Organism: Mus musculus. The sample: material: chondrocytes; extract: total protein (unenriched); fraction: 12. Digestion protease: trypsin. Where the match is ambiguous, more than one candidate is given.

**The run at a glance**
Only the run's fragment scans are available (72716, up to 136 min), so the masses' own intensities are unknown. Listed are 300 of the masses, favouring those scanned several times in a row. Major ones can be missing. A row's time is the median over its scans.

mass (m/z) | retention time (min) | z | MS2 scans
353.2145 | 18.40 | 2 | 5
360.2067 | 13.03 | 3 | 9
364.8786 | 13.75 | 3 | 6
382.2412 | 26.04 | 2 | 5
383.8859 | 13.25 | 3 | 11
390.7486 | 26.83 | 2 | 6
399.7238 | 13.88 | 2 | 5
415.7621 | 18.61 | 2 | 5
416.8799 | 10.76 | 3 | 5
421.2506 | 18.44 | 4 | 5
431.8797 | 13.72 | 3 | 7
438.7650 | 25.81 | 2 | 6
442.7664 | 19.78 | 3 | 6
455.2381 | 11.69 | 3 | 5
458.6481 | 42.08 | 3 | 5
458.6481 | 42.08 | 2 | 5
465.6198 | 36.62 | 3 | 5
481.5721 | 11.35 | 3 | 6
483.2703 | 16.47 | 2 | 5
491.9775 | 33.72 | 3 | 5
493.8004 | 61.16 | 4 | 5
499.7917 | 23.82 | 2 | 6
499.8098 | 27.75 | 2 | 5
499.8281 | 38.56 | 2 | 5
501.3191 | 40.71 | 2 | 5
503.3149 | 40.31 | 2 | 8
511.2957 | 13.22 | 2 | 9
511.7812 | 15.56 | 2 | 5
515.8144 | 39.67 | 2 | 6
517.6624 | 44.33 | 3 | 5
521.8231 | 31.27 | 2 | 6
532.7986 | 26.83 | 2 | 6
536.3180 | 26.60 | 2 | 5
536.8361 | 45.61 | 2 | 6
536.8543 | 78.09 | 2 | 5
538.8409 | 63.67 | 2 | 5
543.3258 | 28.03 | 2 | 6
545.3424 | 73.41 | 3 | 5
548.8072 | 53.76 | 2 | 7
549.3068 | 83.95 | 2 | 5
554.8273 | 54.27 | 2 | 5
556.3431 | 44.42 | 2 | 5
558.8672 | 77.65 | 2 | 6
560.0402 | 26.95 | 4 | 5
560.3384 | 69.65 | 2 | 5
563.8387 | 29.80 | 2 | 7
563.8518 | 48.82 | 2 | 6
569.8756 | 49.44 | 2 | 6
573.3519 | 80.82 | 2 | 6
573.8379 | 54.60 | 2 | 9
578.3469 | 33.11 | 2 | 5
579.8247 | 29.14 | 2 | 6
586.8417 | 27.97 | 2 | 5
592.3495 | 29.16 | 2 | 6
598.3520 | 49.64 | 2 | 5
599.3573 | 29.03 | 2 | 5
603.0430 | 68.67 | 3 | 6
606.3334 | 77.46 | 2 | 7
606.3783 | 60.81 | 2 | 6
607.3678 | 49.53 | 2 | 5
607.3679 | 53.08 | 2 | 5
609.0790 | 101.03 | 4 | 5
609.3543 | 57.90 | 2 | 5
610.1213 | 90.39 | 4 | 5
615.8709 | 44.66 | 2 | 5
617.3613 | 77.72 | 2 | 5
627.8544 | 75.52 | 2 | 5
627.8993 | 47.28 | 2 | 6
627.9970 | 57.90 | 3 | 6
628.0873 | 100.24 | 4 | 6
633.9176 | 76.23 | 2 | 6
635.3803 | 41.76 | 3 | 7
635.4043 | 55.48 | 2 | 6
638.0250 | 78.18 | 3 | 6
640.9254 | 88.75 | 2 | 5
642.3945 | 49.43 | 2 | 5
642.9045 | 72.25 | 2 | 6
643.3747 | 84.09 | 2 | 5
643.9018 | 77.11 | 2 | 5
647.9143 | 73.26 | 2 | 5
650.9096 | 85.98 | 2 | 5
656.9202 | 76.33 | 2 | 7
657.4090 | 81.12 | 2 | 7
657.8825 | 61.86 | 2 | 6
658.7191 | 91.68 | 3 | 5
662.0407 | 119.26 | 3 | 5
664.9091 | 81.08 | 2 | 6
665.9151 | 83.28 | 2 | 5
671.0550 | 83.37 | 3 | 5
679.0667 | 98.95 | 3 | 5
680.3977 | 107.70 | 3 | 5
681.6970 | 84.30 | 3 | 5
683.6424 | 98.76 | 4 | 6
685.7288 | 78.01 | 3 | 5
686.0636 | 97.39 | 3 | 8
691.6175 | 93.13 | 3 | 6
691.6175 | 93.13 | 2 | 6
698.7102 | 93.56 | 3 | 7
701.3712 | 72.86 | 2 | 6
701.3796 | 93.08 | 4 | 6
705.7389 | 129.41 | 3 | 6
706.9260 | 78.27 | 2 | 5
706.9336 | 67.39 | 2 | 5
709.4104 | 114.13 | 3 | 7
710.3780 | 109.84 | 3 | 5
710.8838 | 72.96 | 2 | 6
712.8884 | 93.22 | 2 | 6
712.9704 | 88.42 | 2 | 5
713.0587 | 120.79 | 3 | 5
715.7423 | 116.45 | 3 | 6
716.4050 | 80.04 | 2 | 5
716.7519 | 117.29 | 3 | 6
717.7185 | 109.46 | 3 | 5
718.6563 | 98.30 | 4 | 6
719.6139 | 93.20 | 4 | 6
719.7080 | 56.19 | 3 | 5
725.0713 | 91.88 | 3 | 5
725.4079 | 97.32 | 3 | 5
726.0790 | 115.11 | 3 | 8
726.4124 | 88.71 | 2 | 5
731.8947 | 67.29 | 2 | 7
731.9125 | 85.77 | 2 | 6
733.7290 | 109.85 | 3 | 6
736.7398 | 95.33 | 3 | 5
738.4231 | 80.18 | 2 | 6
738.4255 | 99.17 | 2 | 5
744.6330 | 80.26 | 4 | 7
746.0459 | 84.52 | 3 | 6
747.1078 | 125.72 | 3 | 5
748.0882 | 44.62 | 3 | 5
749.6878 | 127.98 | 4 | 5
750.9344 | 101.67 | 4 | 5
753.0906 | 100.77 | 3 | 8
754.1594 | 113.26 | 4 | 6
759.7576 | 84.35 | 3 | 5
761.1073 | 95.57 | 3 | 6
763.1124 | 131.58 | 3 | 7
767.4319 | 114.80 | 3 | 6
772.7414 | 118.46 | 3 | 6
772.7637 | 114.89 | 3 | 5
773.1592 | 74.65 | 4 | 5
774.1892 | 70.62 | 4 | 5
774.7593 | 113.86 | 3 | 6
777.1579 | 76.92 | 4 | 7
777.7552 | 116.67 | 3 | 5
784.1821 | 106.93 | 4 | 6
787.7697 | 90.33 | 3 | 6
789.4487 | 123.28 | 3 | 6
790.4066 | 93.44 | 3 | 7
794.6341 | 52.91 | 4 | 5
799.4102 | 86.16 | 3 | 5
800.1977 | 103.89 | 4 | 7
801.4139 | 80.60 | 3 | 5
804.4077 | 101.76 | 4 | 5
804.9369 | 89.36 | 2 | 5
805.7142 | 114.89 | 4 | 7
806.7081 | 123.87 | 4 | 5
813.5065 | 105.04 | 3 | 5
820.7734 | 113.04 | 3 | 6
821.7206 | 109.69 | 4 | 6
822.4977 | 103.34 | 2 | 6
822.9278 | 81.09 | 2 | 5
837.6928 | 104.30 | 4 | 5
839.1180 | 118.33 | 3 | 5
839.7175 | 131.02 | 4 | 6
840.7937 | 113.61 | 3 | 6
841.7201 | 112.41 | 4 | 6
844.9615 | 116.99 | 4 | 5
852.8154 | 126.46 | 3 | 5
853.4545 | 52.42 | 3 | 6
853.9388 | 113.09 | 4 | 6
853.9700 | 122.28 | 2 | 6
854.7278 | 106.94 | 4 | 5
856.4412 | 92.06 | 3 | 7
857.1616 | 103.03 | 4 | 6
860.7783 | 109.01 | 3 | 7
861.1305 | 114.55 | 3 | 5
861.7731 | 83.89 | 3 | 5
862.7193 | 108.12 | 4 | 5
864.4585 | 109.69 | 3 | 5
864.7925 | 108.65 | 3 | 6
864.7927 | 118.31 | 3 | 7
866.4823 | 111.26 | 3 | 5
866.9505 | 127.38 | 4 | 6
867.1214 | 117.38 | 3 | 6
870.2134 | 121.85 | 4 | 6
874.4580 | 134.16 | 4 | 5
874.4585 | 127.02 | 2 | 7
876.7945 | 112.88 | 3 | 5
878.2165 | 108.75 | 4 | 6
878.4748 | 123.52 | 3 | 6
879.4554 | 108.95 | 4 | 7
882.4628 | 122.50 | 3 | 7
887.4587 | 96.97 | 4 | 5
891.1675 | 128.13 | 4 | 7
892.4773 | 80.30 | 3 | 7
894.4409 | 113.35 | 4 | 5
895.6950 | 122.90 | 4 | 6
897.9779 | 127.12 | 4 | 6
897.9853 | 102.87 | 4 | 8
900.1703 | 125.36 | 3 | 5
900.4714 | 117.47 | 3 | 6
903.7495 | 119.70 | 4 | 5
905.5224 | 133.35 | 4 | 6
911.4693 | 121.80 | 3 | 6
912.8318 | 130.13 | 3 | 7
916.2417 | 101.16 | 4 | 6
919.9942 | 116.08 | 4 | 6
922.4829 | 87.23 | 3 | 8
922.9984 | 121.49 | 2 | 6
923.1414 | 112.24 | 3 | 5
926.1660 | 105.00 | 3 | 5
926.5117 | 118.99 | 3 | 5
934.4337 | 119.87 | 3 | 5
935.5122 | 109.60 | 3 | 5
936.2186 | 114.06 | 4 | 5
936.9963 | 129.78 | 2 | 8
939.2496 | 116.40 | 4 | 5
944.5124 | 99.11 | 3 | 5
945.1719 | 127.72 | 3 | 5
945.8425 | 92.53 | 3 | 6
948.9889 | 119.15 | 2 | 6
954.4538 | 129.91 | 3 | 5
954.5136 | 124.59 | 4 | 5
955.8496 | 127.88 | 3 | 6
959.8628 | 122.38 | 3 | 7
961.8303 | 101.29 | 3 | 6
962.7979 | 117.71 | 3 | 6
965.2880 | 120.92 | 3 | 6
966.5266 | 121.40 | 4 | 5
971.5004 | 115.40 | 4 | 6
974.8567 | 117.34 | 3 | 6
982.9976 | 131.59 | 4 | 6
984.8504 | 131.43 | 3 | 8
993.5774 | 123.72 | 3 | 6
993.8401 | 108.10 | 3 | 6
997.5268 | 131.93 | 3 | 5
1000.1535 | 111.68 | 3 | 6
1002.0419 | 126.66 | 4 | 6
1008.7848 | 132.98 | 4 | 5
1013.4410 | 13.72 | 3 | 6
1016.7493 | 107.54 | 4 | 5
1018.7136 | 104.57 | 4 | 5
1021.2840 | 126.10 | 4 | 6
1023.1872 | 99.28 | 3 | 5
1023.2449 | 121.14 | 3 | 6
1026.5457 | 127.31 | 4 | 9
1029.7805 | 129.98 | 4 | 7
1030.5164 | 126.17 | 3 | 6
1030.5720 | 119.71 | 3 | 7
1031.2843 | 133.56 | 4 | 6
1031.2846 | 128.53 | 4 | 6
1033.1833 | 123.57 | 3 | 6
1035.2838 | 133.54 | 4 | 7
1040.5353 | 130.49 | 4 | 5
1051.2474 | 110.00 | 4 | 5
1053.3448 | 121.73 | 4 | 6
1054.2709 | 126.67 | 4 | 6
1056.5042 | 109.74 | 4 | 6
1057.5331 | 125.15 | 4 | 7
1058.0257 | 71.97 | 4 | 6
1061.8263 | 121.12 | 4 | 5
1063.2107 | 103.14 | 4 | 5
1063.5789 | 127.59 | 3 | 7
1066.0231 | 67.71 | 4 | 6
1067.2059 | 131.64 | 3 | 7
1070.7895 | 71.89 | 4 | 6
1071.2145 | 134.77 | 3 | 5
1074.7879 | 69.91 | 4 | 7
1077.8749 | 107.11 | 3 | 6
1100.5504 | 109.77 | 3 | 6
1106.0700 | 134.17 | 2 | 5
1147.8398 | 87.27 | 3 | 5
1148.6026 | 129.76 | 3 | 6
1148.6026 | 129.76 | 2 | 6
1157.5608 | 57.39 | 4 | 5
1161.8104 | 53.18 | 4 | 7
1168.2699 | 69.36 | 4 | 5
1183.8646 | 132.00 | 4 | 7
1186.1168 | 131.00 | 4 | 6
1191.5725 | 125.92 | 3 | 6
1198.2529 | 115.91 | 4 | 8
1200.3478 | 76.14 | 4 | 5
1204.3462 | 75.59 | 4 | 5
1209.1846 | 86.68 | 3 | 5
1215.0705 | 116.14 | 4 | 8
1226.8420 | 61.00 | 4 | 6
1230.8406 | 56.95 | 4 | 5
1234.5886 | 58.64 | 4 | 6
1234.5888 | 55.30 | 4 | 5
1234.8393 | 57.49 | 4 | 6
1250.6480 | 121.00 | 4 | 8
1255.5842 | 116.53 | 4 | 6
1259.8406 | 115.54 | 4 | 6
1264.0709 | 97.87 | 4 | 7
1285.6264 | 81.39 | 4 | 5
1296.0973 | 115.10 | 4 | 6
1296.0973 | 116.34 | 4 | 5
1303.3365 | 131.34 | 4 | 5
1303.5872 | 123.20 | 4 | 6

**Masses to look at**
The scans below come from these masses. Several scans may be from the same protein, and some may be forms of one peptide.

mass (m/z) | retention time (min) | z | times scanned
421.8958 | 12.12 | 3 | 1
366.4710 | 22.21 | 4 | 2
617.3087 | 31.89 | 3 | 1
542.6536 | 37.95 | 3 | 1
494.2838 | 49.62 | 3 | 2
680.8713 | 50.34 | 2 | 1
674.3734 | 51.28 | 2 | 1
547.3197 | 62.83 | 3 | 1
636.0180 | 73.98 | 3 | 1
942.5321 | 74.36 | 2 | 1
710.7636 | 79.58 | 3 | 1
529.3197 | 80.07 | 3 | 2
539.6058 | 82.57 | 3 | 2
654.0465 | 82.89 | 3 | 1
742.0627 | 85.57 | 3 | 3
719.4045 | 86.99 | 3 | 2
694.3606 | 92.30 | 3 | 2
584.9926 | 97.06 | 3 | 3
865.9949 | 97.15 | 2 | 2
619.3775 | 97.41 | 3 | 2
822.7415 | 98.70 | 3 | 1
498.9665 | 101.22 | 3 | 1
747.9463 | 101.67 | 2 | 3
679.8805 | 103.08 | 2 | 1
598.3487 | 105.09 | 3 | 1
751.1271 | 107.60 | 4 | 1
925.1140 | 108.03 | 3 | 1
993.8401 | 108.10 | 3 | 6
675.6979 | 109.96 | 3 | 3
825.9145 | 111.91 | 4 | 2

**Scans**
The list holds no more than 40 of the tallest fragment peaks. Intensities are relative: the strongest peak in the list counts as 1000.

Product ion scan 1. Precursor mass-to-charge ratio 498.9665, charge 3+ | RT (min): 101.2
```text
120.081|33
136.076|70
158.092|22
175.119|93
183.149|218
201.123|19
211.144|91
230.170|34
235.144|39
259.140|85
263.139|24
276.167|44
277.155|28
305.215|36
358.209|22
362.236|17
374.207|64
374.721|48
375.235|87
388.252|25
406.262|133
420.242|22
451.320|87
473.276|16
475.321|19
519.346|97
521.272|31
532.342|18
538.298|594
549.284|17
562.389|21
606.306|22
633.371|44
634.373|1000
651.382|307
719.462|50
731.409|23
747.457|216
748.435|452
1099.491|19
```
Peak labels: {"b3+": 634.373, "y4+": 538.298, "y6+": 748.435, "y5+": 651.382, "internal LP-CO": 183.149, "b4+": 747.457, "b1+": 406.262, "b2+": 519.346, "y1+": 175.119, "internal LP": 211.144, "y3+": 375.235, "y2-NH3+": 259.140, "imm Y": 136.076, "internal PIY": 374.207, "a4+": 719.462, "y6++": 374.721, "y5-H2O+": 633.371, "y2+": 276.167, "internal YV-CO": 235.144, "whole tag": 305.215, "y4-NH3+": 521.272, "internal IY": 277.155, "internal YV": 263.139, "y6-NH3+": 731.409, "y3-NH3+": 358.209, "y1-NH3+": 158.092, "internal VT": 201.123, "internal PIYV": 473.276}
Matches:
1. [TMTpro]-TLDLPIYVTR 99%
From: Coatomer subunit alpha (Copa, Q8CIE6)

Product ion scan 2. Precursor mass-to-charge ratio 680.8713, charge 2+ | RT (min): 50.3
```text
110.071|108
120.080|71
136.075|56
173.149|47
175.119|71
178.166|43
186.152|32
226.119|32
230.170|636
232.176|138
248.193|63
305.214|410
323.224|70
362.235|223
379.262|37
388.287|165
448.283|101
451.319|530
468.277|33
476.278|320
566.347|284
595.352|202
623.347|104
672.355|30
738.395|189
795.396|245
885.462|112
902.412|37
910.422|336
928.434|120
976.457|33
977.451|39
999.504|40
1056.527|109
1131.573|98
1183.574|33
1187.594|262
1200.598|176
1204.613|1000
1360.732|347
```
Peak labels: {"y1+": 451.319, "whole tag": 305.214, "precursor+": 1360.732, "b6+": 910.422, "b2+": 476.278, "y2+": 566.347, "b5+": 795.396, "b1+": 362.235, "a3+": 595.352, "y4+": 738.395, "y5+": 885.462, "b3+": 623.347, "a2+": 448.283, "imm F": 120.080, "y6+": 999.504, "precursor-NH3++": 672.355}
Matches:
1. [TMTpro]-GNFGDDK[TMTpro] 98%
From: WD repeat domain 36 (Wdr36, Q3TAQ9)

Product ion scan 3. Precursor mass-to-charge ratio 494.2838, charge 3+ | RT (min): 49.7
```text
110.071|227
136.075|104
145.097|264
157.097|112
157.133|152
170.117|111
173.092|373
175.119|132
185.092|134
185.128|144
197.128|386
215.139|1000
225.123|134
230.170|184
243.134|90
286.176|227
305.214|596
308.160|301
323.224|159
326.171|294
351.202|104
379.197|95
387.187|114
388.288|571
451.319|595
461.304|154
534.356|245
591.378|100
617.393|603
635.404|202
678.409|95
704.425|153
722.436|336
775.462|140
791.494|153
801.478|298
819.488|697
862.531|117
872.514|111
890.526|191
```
Peak labels: no assignments
Matches: no peptide assigned

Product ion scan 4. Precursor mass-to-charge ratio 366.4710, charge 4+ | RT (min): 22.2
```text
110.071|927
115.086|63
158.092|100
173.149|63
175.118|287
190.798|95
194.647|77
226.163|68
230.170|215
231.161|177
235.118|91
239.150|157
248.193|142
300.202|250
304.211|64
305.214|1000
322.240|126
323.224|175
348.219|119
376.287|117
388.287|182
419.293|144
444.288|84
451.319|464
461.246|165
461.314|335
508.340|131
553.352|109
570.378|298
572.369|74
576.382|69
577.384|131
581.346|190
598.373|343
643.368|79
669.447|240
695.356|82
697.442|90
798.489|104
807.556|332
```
Peak labels: {"whole tag": 305.214, "imm H": 110.071, "y1+": 451.319, "b2+": 598.373, "b1+": 461.314, "a2+": 570.378, "a3+": 669.447, "b2-NH3+": 581.346, "b1++": 231.161, "y2+": 508.340, "b3+": 697.442, "y1++": 226.163}
Matches:
1. [TMTpro]-RHVEEGK[TMTpro] 95%
From: Sorting nexin-18 (Snx18, Q91ZR2)

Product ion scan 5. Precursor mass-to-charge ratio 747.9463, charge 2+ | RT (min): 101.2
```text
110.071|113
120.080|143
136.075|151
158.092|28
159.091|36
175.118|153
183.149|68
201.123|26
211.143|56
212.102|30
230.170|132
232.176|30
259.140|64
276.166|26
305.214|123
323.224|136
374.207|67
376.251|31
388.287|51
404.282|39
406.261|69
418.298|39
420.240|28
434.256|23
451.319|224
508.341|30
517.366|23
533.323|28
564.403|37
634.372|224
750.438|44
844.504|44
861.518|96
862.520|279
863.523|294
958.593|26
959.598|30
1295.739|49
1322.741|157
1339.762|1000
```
Same neutral mass as scan 1, in a different charge state and at about the same time. Recurring here: that scan's b1+, b3+, y1+ and y2+.
Peak labels: {"b3+": 634.372, "y1+": 175.118, "imm Y": 136.075, "whole tag": 305.214, "y7+": 861.518, "b1+": 406.261, "internal PIY": 374.207, "y2-NH3+": 259.140, "b5+": 844.504, "y1-NH3+": 158.092, "y2+": 276.166}
Matches:
1. [TMTpro]-TLDLPIYVTR 99%
From: Coatomer subunit alpha (Copa, Q8CIE6)

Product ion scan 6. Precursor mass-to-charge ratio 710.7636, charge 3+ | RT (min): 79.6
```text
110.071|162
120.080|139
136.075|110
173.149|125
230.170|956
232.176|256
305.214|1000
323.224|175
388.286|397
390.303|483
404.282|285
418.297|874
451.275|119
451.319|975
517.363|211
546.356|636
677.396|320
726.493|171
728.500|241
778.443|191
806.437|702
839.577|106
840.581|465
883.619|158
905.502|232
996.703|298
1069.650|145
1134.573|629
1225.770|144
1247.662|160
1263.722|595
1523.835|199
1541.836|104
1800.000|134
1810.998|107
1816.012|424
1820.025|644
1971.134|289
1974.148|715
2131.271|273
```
Peak labels: {"whole tag": 305.214, "y1+": 451.319, "b1+": 418.297, "b4+": 806.437, "b2+": 546.356, "b7+": 1134.573, "a1+": 390.303, "b3+": 677.396, "y3+": 996.703, "b5+": 905.502, "a4+": 778.443, "b8+": 1247.662, "y2+": 883.619, "y5+": 1225.770}
Matches:
1. [TMTpro]-LQMEVNDIK[TMTpro]K[TMTpro] 99%
From: SH3 domain-containing kinase-binding protein 1 (Sh3kbp1, Q8R550)

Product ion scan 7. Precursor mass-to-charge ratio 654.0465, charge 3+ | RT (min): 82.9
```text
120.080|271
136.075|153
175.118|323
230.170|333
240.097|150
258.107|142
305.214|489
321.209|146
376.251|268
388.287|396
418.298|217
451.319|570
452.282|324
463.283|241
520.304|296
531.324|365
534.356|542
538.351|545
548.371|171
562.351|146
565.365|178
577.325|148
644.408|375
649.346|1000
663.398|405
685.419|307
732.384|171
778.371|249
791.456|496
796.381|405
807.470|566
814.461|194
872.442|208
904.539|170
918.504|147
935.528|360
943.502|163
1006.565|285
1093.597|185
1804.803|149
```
Peak labels: {"y1+": 451.319, "y2+": 538.351, "b2+": 534.356, "b4+": 791.456, "whole tag": 305.214, "b3+": 663.398, "y3+": 685.419, "imm F": 120.080, "y4+": 814.461, "b5+": 904.539, "y5+": 943.502}
Matches:
1. TK[TMTpro]EQILEEFSK[TMTpro] 99%
From: Heterogeneous nuclear ribonucleoprotein Q (Syncrip, Q7TMK9)

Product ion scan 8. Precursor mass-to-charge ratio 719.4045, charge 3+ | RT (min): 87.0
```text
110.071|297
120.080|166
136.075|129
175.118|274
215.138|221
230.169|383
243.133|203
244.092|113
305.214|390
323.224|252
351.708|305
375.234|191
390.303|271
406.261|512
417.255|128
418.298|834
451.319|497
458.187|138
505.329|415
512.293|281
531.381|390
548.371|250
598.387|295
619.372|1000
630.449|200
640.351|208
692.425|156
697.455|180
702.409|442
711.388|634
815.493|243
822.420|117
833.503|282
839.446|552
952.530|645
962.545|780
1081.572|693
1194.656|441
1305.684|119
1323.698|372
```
Peak labels: {"b3+": 619.372, "b6+": 962.545, "y9+": 1081.572, "y8+": 952.530, "y6+": 711.388, "y7+": 839.446, "b1+": 406.261, "b4-H2O+": 702.409, "y10+": 1194.656, "b2+": 505.329, "whole tag": 305.214, "y11+": 1323.698, "imm H": 110.071, "b5+": 833.503, "y4+": 512.293, "y1+": 175.118, "b5-H2O+": 815.493, "internal TL": 215.138, "y5+": 640.351, "internal LE": 243.133, "y3+": 375.234, "y11-H2O+": 1305.684, "y7-NH3+": 822.420}
Matches:
1. [TMTpro]-TVNTLEIELQAQHSLR 99%
From: Keratin, type I cuticular Ha2 (Krt32, Q62168) (or a close relative), a common contaminant

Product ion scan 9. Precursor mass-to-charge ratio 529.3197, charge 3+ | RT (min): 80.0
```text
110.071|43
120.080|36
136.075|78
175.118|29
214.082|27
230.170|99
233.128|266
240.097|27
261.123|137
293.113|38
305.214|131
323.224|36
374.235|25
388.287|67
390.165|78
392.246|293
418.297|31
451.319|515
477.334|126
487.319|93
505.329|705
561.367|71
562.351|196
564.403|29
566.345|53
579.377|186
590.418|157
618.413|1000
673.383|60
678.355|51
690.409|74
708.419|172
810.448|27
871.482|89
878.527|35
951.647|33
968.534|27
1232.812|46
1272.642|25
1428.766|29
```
Peak labels: {"b3+": 618.413, "b2+": 505.329, "y1+": 451.319, "internal PY-CO": 233.128, "y2-NH3+": 562.351, "y2+": 579.377, "a3+": 590.418, "internal PY": 261.123, "whole tag": 305.214, "a2+": 477.334, "b2-H2O+": 487.319, "internal EPY": 390.165, "imm Y": 136.075, "y2-H2O+": 561.367, "y5+": 968.534}
Matches:
1. [TMTpro]-VTIEPYQK[TMTpro] 80%
2. [TMTpro]-SIIM[Oxidation]LQEK[TMTpro] 5%
More than one sequence is compatible with the scan.
From: Dynein axonemal heavy chain 12 (Dnah12, Q3V0Q1), if the peptide is right

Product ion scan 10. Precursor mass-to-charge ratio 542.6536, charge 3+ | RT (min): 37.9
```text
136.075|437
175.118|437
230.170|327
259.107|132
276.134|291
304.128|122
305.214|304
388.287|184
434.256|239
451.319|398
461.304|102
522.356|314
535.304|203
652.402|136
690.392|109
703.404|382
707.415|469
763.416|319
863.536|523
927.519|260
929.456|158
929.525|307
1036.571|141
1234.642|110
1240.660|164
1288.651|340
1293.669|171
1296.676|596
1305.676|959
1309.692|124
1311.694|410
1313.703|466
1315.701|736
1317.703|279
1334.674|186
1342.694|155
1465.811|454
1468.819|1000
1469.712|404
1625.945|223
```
Peak labels: {"y4+": 863.536, "y1+": 175.118, "b4+": 763.416, "whole tag": 305.214, "b1+": 434.256, "precursor+": 1625.945, "b2+": 535.304}
Matches:
1. [TMTpro]-ETLDQQK[TMTpro]R 90%
From: Coatomer subunit alpha (Copa, Q8CIE6)

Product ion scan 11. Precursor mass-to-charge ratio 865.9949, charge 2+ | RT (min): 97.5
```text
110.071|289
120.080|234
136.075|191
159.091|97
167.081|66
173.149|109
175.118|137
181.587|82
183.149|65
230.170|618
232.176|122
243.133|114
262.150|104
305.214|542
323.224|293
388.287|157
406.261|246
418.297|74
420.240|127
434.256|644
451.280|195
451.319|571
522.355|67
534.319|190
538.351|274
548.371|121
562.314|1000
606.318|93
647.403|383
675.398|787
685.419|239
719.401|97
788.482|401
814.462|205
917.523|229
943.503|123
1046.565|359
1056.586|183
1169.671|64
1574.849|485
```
Compared with scan 7, this peptide measures about 229.14 Da lighter. Shared peaks include that scan's y1+, y2+, y3+, y4+ and y5+. Moved by the same mass: scan 7's b3+ to 434.256 (b1+ here), b4+ to 562.314 (b2+ here), b5+ to 675.398 (b3+ here).
Peak labels: {"b2+": 562.314, "b3+": 675.398, "b1+": 434.256, "y1+": 451.319, "whole tag": 305.214, "b4+": 788.482, "a3+": 647.403, "b6+": 1046.565, "y2+": 538.351, "a1+": 406.261, "y3+": 685.419, "imm F": 120.080, "b5+": 917.523, "y4+": 814.462, "a2+": 534.319, "y6+": 1056.586, "y5+": 943.503, "internal LE": 243.133, "y7+": 1169.671}
Matches:
1. [TMTpro]-EQILEEFSK[TMTpro] 99%
From: Heterogeneous nuclear ribonucleoprotein Q (Syncrip, Q7TMK9)

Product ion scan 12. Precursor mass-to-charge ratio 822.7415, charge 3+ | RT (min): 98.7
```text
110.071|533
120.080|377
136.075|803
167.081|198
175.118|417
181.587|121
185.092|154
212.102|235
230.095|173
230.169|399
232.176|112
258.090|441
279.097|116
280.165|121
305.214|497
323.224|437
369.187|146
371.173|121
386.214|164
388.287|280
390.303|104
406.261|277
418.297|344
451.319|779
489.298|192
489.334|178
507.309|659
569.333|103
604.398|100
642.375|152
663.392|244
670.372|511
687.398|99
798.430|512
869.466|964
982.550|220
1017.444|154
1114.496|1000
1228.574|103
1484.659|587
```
Peak labels: {"y9+": 1114.496, "b5+": 869.466, "imm Y": 136.075, "b2+": 507.309, "y12+": 1484.659, "b4+": 798.430, "b3+": 670.372, "whole tag": 305.214, "internal PC[Carbamidomethyl]": 258.090, "y1+": 175.118, "b1+": 406.261, "internal PN": 212.102, "b6+": 982.550, "internal PS-H2O": 167.081, "b2-H2O+": 489.298, "internal PC[Carbamidomethyl]-CO": 230.095, "y3+": 386.214, "y8+": 1017.444, "internal PS": 185.092, "a3+": 642.375, "y3-NH3+": 369.187, "internal LPC[Carbamidomethyl]": 371.173}
Matches:
1. [TMTpro]-TTYQALPC[Carbamidomethyl]LPSMYSYPNR 99%
From: Coatomer subunit alpha (Copa, Q8CIE6)

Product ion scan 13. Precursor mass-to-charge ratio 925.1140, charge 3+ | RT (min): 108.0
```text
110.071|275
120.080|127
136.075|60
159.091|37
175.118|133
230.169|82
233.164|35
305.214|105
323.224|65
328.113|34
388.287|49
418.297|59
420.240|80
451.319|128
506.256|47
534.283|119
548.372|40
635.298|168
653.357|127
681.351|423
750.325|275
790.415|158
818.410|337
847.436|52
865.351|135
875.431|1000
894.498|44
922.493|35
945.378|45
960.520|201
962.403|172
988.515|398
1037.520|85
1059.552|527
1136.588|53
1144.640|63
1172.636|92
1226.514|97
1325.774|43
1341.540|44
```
Peak labels: {"b5+": 875.431, "b7+": 1059.552, "b3+": 681.351, "b6+": 988.515, "b4+": 818.410, "imm H": 110.071, "y6+": 750.325, "a6+": 960.520, "y8+": 962.403, "y5+": 635.298, "a4+": 790.415, "y7+": 865.351, "y1+": 175.118, "imm F": 120.080, "a3+": 653.357, "b2+": 534.283, "whole tag": 305.214, "y10+": 1226.514, "b8+": 1172.636, "b1+": 420.240, "a8+": 1144.640, "imm Y": 136.075, "a5+": 847.436, "y4+": 506.256, "y8-NH3+": 945.378, "y11+": 1341.540, "internal PN[Deamidated]D": 328.113}
Matches:
1. [TMTpro]-DNFHGLAIFLDTYPN[Deamidated]DETTER 99%
From: Vesicular integral-membrane protein VIP36 (Lman2, Q9DBH5)

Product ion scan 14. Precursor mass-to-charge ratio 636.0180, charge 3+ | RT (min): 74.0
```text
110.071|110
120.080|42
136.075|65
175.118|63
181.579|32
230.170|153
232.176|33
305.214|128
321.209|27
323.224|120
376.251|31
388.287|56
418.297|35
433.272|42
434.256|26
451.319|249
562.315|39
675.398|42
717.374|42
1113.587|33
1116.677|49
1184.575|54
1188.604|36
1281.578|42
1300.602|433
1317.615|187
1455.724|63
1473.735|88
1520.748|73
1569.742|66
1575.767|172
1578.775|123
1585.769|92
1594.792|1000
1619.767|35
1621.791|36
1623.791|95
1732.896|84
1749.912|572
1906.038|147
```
Peak labels: {"y1+": 451.319, "precursor+": 1906.038, "whole tag": 305.214, "b10+": 1455.724, "b1+": 433.272, "y3+": 717.374, "b3+": 675.398, "b2+": 562.315}
Matches:
1. [TMTpro]-QELILSNSEDK[TMTpro] + a sodium ion in place of a proton (+21.982 Da) (site open) 40%
From: Coatomer subunit alpha (Copa, Q8CIE6), if the peptide is right

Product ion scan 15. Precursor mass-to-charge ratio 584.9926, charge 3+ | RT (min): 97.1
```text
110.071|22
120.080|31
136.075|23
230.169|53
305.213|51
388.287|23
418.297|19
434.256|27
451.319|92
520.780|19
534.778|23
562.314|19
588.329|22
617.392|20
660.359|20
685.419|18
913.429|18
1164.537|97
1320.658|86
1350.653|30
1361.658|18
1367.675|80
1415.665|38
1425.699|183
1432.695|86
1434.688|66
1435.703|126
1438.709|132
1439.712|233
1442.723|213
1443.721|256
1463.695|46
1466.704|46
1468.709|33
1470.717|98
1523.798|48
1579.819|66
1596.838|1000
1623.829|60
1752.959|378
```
Peak labels: {"precursor+": 1752.959, "y1+": 451.319, "whole tag": 305.213, "imm F": 120.080, "b1+": 434.256, "y8++": 660.359, "b2+": 562.314, "y3+": 685.419}
Matches:
1. [TMTpro]-EQILEEFSK[TMTpro], carrying a sodium ion in place of a proton (+21.982 Da) at an undetermined site 40%
From: Heterogeneous nuclear ribonucleoprotein Q (Syncrip, Q7TMK9), if the peptide is right

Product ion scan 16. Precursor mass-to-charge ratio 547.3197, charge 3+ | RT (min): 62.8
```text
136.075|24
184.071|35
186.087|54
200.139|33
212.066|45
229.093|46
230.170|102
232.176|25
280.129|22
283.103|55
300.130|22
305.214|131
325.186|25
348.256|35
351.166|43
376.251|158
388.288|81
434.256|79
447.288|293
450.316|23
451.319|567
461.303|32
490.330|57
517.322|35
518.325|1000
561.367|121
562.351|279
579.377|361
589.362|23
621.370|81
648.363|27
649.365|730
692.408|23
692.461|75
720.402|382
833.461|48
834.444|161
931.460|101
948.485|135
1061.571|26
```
Peak labels: {"b3+": 518.325, "b4+": 649.365, "y1+": 451.319, "b5+": 720.402, "y2+": 579.377, "b2+": 447.288, "y2-NH3+": 562.351, "b6+": 834.444, "b1+": 376.251, "b7+": 948.485, "whole tag": 305.214, "y2-H2O+": 561.367, "b7-NH3+": 931.460, "a4+": 621.370, "y3+": 692.461, "a3+": 490.330, "internal AN": 186.087, "internal NN": 229.093, "a1+": 348.256, "b8+": 1061.571, "a5+": 692.408, "internal ANN": 300.130}
Matches:
1. [TMTpro]-AAAMANNLQK[TMTpro] 99%
From: RNA-binding protein 39 (Rbm39, Q8VH51)

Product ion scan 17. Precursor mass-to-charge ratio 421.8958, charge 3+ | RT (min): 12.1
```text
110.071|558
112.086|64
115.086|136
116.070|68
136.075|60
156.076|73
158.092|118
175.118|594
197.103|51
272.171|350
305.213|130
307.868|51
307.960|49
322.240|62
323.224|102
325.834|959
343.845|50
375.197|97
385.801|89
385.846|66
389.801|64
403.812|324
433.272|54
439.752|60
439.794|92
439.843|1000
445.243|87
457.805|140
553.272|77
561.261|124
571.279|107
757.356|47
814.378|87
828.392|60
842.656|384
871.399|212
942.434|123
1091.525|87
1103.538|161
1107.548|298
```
Peak labels: {"y1+": 175.118, "y9-NH3+": 871.399, "whole tag": 305.213, "y5+": 561.261, "y1-NH3+": 158.092, "y3+": 375.197, "b7++": 445.243, "y8-NH3+": 814.378, "imm R-NH3": 112.086, "b2+": 433.272, "y7-NH3+": 757.356}
Matches:
1. [TMTpro]-AGGGRGEAER 85%
From: Histone-lysine N-methyltransferase SETDB1 (Setdb1, O88974)

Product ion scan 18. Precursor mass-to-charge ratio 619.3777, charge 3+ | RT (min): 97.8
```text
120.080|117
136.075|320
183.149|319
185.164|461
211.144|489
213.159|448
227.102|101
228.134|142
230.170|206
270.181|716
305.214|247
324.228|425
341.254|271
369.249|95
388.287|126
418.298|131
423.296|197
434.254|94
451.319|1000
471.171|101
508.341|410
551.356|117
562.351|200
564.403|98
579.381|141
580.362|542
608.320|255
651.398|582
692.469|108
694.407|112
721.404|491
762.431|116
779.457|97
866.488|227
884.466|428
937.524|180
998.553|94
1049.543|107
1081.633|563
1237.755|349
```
Peak labels: {"y1+": 451.319, "b3+": 270.181, "y3+": 651.398, "y2+": 580.362, "internal PI": 211.144, "a2+": 185.164, "b2+": 213.159, "internal PII": 324.228, "internal PI-CO": 183.149, "a4+": 341.254, "whole tag": 305.214, "y5+": 866.488, "y2-H2O+": 562.351, "internal VPII": 423.296, "y6+": 937.524, "internal VQ": 228.134, "b6+": 579.381, "internal PIIVQ": 551.356, "y4-NH3+": 762.431, "b7+": 692.469, "y4+": 779.457, "b4+": 369.249}
Matches:
1. VLGVPIIVQASQAEK[TMTpro] 99%
From: RNA-binding protein 39 (Rbm39, Q8VH51)

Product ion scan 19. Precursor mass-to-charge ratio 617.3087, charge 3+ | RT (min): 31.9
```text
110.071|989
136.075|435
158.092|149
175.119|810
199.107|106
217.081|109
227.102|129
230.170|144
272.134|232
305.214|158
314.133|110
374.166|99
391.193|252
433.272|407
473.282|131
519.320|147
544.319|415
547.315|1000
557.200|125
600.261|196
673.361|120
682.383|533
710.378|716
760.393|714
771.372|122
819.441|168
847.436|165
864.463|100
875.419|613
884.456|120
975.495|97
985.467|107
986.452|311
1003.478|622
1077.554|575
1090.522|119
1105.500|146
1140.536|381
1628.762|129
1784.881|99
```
Peak labels: no assignments
Matches: no confident match

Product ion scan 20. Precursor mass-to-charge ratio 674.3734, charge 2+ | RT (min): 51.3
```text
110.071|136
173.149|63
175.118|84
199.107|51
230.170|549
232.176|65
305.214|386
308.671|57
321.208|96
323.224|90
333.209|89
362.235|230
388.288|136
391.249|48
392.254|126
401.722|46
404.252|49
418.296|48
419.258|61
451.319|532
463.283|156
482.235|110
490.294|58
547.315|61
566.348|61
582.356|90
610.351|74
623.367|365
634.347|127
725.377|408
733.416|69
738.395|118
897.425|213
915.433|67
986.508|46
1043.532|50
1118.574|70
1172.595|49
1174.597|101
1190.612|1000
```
Peak labels: {"y1+": 451.319, "b4+": 725.377, "whole tag": 305.214, "y3+": 623.367, "b1+": 362.235, "b6+": 897.425, "b2+": 463.283, "y4+": 738.395, "a3+": 582.356, "b3+": 610.351, "y2+": 566.348, "y6+": 986.508}
Matches:
1. [TMTpro]-GTFDGDK[TMTpro] 99%
From: Pumilio homolog 1 (Pum1, Q80U78)

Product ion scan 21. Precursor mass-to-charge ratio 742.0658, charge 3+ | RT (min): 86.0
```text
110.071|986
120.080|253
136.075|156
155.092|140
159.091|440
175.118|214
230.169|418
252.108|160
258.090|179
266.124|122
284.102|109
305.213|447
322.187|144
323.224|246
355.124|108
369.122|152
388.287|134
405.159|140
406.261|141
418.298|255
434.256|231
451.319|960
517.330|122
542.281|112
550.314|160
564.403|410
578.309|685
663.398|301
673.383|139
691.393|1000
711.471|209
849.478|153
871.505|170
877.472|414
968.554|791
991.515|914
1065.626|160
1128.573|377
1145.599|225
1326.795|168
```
Peak labels: {"b4+": 691.393, "imm H": 110.071, "y1+": 451.319, "b6+": 991.515, "y5+": 968.554, "b3+": 578.309, "whole tag": 305.213, "imm W": 159.091, "b5+": 877.472, "y2+": 564.403, "b7+": 1128.573, "a4+": 663.398, "imm F": 120.080, "b1+": 434.256, "y3+": 711.471, "internal PC[Carbamidomethyl]": 258.090, "y4+": 871.505, "internal NH": 252.108, "a3+": 550.314, "a5+": 849.478, "a1+": 406.261, "internal PC[Carbamidomethyl]F": 405.159, "b4-H2O+": 673.383, "internal HQ": 266.124}
Matches:
1. [TMTpro]-EGSIWNHQPC[Carbamidomethyl]FLK[TMTpro] 99%
From: Vesicular integral-membrane protein VIP36 (Lman2, Q9DBH5)

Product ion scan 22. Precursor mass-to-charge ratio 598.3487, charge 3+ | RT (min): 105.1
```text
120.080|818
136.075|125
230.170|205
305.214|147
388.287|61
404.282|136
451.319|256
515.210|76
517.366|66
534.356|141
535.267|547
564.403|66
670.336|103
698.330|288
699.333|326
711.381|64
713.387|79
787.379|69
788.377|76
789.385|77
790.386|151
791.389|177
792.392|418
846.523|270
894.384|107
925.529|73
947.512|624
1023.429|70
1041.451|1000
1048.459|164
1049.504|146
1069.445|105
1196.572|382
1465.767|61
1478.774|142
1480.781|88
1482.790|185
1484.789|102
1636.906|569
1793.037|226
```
Peak labels: {"imm F": 120.080, "y5+": 947.512, "b5+": 846.523, "y1+": 451.319, "precursor+": 1793.037, "whole tag": 305.214, "b1+": 404.282, "b2+": 517.366}
Matches:
1. [TMTpro]-VLTIDPTEFK[TMTpro] with a sodium ion in place of a proton (+21.982 Da) (unlocalised) 40%
From: Coatomer subunit alpha (Copa, Q8CIE6), if the peptide is right

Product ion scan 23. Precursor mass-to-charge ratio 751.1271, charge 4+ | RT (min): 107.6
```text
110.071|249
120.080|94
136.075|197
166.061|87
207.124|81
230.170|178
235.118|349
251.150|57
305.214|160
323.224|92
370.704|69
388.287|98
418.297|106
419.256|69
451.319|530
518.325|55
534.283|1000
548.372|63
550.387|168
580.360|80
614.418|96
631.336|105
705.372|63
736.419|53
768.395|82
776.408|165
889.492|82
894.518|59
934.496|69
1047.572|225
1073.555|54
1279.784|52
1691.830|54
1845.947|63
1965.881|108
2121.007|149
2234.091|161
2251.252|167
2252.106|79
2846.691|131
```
Peak labels: {"b2+": 534.283, "y1+": 451.319, "internal PH": 235.118, "imm H": 110.071, "imm Y": 136.075, "y2+": 550.387, "y15+": 2234.091, "whole tag": 305.214, "y14+": 2121.007, "b3+": 631.336, "imm F": 120.080, "b4+": 768.395, "internal PH-CO": 207.124, "b1+": 419.256, "y12+": 1845.947, "internal HL": 251.150}
Matches:
1. [TMTpro]-NDPHLC[Carbamidomethyl]DFIETYYLSEQVK[TMTpro] with a sodium ion in place of a proton (+21.982 Da); the site is not settled 40%
From: Ferritin heavy chain (Fth1, P09528), if the peptide is right

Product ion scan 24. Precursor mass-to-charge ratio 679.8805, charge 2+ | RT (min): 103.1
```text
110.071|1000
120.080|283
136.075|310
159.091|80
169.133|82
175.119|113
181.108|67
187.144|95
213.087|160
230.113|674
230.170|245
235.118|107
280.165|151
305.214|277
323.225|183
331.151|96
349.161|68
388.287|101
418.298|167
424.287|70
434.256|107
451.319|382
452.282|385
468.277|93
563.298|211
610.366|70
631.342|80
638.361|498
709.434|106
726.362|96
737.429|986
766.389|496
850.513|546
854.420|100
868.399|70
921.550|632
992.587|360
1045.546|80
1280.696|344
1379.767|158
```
Peak labels: {"imm H": 110.071, "b3+": 737.429, "y2+": 230.113, "b5+": 921.550, "b4+": 850.513, "b2+": 638.361, "b1+": 452.282, "b6+": 992.587, "imm F": 120.080, "whole tag": 305.214, "y2-NH3+": 213.087, "internal HP": 235.118, "a3+": 709.434, "imm W": 159.091, "a1+": 424.287, "a2+": 610.366, "y3-H2O+": 349.161}
Matches:
1. [TMTpro]-FWVLAAHPN 99%
From: Coatomer subunit alpha (Copa, Q8CIE6)

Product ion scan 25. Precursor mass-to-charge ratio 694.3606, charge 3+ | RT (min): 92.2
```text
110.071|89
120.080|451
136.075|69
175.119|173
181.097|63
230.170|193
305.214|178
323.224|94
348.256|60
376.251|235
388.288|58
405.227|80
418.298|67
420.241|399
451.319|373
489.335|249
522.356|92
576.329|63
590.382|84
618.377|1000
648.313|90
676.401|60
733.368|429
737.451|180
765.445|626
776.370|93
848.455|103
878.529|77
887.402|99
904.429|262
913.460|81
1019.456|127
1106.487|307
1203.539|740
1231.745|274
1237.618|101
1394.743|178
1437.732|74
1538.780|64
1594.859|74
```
Peak labels: {"b3+": 618.377, "y10+": 1203.539, "b4+": 765.445, "imm F": 120.080, "y9+": 1106.487, "y7+": 904.429, "b2+": 489.335, "b1+": 376.251, "a4+": 737.451, "whole tag": 305.214, "y1+": 175.119, "y8+": 1019.456, "y7-NH3+": 887.402, "y6+": 776.370, "y5+": 648.313, "a3+": 590.382, "y3+": 405.227, "b5+": 878.529, "a1+": 348.256}
Matches:
1. [TMTpro]-ALEFIPSDQQNEMVR 99%
From: a variant or close relative of Pumilio homolog 1 (Pum1, Q80U78)

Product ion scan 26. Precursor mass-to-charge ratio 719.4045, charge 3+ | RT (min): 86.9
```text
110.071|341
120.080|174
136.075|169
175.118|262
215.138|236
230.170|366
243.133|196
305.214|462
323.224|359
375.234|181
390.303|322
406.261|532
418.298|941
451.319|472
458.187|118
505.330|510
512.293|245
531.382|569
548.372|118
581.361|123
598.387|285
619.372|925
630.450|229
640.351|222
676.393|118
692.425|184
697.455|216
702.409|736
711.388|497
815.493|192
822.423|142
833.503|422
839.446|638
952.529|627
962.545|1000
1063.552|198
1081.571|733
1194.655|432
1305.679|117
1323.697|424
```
Same precursor as scan 8 and at about the same time. Shared peaks include that scan's y4+, y5+, y6+, y7+, y8+, y9+, y10+ and y11+.
Peak labels: {"b6+": 962.545, "b3+": 619.372, "b4-H2O+": 702.409, "y9+": 1081.571, "y7+": 839.446, "y8+": 952.529, "b1+": 406.261, "b2+": 505.330, "y6+": 711.388, "whole tag": 305.214, "y10+": 1194.655, "y11+": 1323.697, "b5+": 833.503, "imm H": 110.071, "y1+": 175.118, "y4+": 512.293, "internal TL": 215.138, "y5+": 640.351, "y9-H2O+": 1063.552, "internal LE": 243.133, "b5-H2O+": 815.493, "y3+": 375.234, "y7-NH3+": 822.423, "y11-H2O+": 1305.679}
Matches:
1. [TMTpro]-TVNTLEIELQAQHSLR 99%
From: Keratin, type I cuticular Ha2 (Krt32, Q62168) (or a close relative), a common contaminant

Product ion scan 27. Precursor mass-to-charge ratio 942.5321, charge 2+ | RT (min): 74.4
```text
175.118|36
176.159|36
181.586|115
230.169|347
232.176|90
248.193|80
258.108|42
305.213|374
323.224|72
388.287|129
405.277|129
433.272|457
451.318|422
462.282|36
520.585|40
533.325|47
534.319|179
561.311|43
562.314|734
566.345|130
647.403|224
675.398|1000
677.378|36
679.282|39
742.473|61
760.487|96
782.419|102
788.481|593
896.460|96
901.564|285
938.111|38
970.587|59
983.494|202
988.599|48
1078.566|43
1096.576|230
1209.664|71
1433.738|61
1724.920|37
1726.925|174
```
Peak labels: {"b3+": 675.398, "b2+": 562.314, "b4+": 788.481, "b1+": 433.272, "y1+": 451.318, "whole tag": 305.213, "b5+": 901.564, "y7+": 1096.576, "a3+": 647.403, "y6+": 983.494, "a2+": 534.319, "y2+": 566.345, "a1+": 405.277, "y4+": 782.419, "a4+": 760.487, "y5+": 896.460, "y8+": 1209.664, "b10+": 1433.738, "b6-H2O+": 970.587, "b6+": 988.599, "y7-H2O+": 1078.566, "y3-H2O+": 677.378}
Matches:
1. [TMTpro]-QELILSNSEDK[TMTpro] 99%
From: Coatomer subunit alpha (Copa, Q8CIE6)

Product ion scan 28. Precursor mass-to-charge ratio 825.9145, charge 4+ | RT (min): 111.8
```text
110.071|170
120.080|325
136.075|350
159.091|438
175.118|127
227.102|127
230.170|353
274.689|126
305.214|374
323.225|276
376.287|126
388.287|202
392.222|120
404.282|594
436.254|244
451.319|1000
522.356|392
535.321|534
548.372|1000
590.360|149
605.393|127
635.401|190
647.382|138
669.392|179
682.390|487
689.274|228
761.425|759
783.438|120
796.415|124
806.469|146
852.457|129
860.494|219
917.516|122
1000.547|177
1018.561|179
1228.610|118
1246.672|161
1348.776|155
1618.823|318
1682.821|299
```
Peak labels: {"y1+": 451.319, "b4+": 761.425, "b1+": 404.282, "imm W": 159.091, "y2+": 522.356, "whole tag": 305.214, "b12+": 1618.823, "y12+": 1682.821, "b5+": 860.494, "y3+": 669.392, "b7+": 1018.561, "b7-H2O+": 1000.547, "b9+": 1246.672, "b2+": 590.360, "b3+": 647.382, "y3-CH4SO+": 605.393, "a1+": 376.287, "b6+": 917.516, "y8+": 1228.610}
Matches:
1. [TMTpro]-VWGNVGTVEWADPIEDPDPEVM[Oxidation]AK[TMTpro] with a sodium ion in place of a proton (+21.982 Da); the site is not settled 90%
From: Heterogeneous nuclear ribonucleoprotein Q (Syncrip, Q7TMK9)

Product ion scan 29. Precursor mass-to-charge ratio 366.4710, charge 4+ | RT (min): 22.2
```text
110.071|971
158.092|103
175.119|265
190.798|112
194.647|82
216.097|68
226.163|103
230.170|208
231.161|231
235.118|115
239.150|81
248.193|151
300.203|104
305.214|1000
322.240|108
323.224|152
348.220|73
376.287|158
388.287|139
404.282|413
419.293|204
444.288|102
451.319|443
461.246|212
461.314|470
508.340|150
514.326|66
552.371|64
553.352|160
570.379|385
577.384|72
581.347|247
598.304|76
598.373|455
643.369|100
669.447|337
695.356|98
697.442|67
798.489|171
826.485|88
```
The same precursor as scan 4 and at about the same time. Shared peaks include that scan's b1+, b1++, b2+, b3+, y1+, y1++ and y2+.
Peak labels: {"whole tag": 305.214, "imm H": 110.071, "b1+": 461.314, "b2+": 598.373, "y1+": 451.319, "a2+": 570.379, "a3+": 669.447, "b2-NH3+": 581.347, "b1++": 231.161, "a4+": 798.489, "y2+": 508.340, "y1++": 226.163, "b4+": 826.485, "b3+": 697.442}
Matches:
1. [TMTpro]-RHVEEGK[TMTpro] 99%
From: Sorting nexin-18 (Snx18, Q91ZR2)

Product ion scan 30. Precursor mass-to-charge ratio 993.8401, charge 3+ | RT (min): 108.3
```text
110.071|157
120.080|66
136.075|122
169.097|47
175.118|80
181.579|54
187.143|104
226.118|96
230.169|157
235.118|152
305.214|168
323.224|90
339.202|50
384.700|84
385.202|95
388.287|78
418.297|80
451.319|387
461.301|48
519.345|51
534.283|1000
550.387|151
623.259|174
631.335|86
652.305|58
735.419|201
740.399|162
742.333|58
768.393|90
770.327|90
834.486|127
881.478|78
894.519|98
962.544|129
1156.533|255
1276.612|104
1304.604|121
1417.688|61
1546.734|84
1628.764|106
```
Peak labels: {"b2+": 534.283, "y1+": 451.319, "b7+": 1156.533, "internal PHLC[Carbamidomethyl]D": 623.259, "whole tag": 305.214, "a4+": 740.399, "imm H": 110.071, "internal PH": 235.118, "y2+": 550.387, "imm Y": 136.075, "b11-H2O+": 1628.764, "y5+": 894.519, "b4+": 768.393, "internal PHLC[Carbamidomethyl]DF": 770.327, "b3+": 631.335, "b4++": 384.700, "b5+": 881.478, "imm F": 120.080, "b8++": 652.305}
Matches:
1. [TMTpro]-NDPHLC[Carbamidomethyl]DFIETYYLSEQVK[TMTpro] 99%
From: Ferritin heavy chain (Fth1, P09528)

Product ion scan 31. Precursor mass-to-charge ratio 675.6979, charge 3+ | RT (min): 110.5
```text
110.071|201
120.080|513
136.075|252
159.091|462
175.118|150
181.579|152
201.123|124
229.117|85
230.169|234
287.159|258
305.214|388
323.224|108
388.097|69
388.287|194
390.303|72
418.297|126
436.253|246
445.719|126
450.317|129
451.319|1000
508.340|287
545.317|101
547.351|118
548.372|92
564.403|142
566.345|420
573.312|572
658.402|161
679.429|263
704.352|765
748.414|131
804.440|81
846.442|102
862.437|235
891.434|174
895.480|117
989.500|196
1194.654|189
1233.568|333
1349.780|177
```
Peak labels: {"y1+": 451.319, "b3+": 704.352, "b2+": 573.312, "imm W": 159.091, "y2+": 566.345, "whole tag": 305.214, "b7+": 1233.568, "y3+": 679.429, "b2++": 287.159, "b1+": 436.253, "imm H": 110.071, "b5+": 989.500, "b4++": 445.719, "internal VE-CO": 201.123, "a2+": 545.317, "internal VE": 229.117}
Matches:
1. [TMTpro]-MHMWVEDLLDK[TMTpro] 99%
From: Prenylcysteine oxidase 1 (Pcyox1, Q9CQF9)

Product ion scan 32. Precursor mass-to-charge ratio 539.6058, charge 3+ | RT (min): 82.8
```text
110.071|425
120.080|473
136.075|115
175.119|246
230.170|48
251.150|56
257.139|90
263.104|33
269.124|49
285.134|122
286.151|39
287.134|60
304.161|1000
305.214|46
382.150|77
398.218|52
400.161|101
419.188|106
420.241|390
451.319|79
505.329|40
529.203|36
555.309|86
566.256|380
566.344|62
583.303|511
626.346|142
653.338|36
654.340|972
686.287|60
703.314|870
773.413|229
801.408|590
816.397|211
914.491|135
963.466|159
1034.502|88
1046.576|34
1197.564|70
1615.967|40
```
Peak labels: {"y2+": 304.161, "b3+": 654.340, "y5+": 703.314, "b4+": 801.408, "b2+": 583.303, "imm F": 120.080, "imm H": 110.071, "b1+": 420.241, "y4+": 566.256, "y1+": 175.119, "a4+": 773.413, "y6+": 816.397, "y7+": 963.466, "a3+": 626.346, "b5+": 914.491, "internal HF": 285.134, "imm Y": 136.075, "y3+": 419.188, "internal HFD": 400.161, "internal HF-CO": 257.139, "y8+": 1034.502, "a2+": 555.309, "y9+": 1197.564, "y2-NH3+": 287.134, "y5-NH3+": 686.287, "internal IH": 251.150, "internal FIH": 398.218, "whole tag": 305.214, "y2-H2O+": 286.151, "internal HFDE": 529.203, "internal FD": 263.104}
Matches:
1. [TMTpro]-DYAFIHFDER 99%
From: Heterogeneous nuclear ribonucleoprotein Q (Syncrip, Q7TMK9)

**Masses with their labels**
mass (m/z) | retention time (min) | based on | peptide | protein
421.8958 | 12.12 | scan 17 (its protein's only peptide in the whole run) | [TMTpro]-AGGGRGEAER | Setdb1 (rests on one peptide)
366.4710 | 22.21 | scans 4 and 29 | [TMTpro]-RHVEEGK[TMTpro] | Snx18
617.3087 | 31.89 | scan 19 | unknown | -
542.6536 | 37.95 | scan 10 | [TMTpro]-ETLDQQK[TMTpro]R | Copa
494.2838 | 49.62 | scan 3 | unknown | -
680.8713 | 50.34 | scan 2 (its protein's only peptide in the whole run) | [TMTpro]-GNFGDDK[TMTpro] | Wdr36 (rests on one peptide)
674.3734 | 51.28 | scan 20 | [TMTpro]-GTFDGDK[TMTpro] | Pum1
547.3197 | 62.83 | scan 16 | [TMTpro]-AAAMANNLQK[TMTpro] | Rbm39
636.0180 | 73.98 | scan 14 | [TMTpro]-QELILSNSEDK[TMTpro] plus a sodium ion in place of a proton (+21.982 Da), site not determined (only a guess) | Copa, if the peptide is right
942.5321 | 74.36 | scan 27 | [TMTpro]-QELILSNSEDK[TMTpro] | Copa
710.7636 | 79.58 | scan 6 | [TMTpro]-LQMEVNDIK[TMTpro]K[TMTpro] | Sh3kbp1
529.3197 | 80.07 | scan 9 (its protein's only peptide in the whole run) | [TMTpro]-VTIEPYQK[TMTpro] (uncertain) | Dnah12, if the peptide is right (rests on one peptide)
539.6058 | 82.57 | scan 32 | [TMTpro]-DYAFIHFDER | Syncrip
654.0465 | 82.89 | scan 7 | TK[TMTpro]EQILEEFSK[TMTpro] | Syncrip
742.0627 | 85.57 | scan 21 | [TMTpro]-EGSIWNHQPC[Carbamidomethyl]FLK[TMTpro] | Lman2
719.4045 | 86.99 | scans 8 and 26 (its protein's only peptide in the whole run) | [TMTpro]-TVNTLEIELQAQHSLR | Krt32 (or a close relative), a contaminant (rests on one peptide)
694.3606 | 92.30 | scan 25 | [TMTpro]-ALEFIPSDQQNEMVR | a variant or close relative of Pum1
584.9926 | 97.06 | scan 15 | [TMTpro]-EQILEEFSK[TMTpro], carrying a sodium ion in place of a proton (+21.982 Da) at an undetermined site (only a guess) | Syncrip, if the peptide is right
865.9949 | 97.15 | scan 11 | [TMTpro]-EQILEEFSK[TMTpro] | Syncrip
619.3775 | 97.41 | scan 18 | VLGVPIIVQASQAEK[TMTpro] | Rbm39
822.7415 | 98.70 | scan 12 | [TMTpro]-TTYQALPC[Carbamidomethyl]LPSMYSYPNR | Copa
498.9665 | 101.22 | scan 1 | [TMTpro]-TLDLPIYVTR | Copa
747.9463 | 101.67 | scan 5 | [TMTpro]-TLDLPIYVTR | Copa
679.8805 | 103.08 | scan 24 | [TMTpro]-FWVLAAHPN | Copa
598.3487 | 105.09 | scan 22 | [TMTpro]-VLTIDPTEFK[TMTpro] with a sodium ion in place of a proton (+21.982 Da); the site is not settled (only a guess) | Copa, if the peptide is right
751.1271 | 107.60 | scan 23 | [TMTpro]-NDPHLC[Carbamidomethyl]DFIETYYLSEQVK[TMTpro] with a sodium ion in place of a proton (+21.982 Da) (unlocalised) (only a guess) | Fth1, if the peptide is right
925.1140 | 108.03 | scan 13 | [TMTpro]-DNFHGLAIFLDTYPN[Deamidated]DETTER | Lman2
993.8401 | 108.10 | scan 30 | [TMTpro]-NDPHLC[Carbamidomethyl]DFIETYYLSEQVK[TMTpro] | Fth1
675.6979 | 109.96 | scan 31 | [TMTpro]-MHMWVEDLLDK[TMTpro] | Pcyox1
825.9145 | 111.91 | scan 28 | [TMTpro]-VWGNVGTVEWADPIEDPDPEVM[Oxidation]AK[TMTpro], carrying a sodium ion in place of a proton (+21.982 Da) at an undetermined site | Syncrip

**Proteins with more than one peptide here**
- Scans 1, 5, 10, 12, 24 and 27: 5 peptides of Coatomer subunit alpha (Copa, Q8CIE6). These scans cover residues 261-271, 294-302, 563-572, 968-985 and 1076-1083 of its 1224 residues. Scans 14 and 22 may belong here too.
- Scans 7, 11, 28 and 32: 4 peptides of Heterogeneous nuclear ribonucleoprotein Q (Syncrip, Q7TMK9). These scans cover residues 255-265, 313-336 and 372-381 of its 623 residues. Scan 15 may belong here too.
- Scans 13 and 21: 2 peptides of Vesicular integral-membrane protein VIP36 (Lman2, Q9DBH5). These scans cover residues 100-112 and 154-174 of its 358 residues.
- Scans 16 and 18: 2 peptides of RNA-binding protein 39 (Rbm39, Q8VH51). These scans cover residues 218-232 and 235-244 of its 530 residues.
- Scans 20 and 25: 2 peptides of Pumilio homolog 1 (Pum1, Q80U78) or of its close relatives.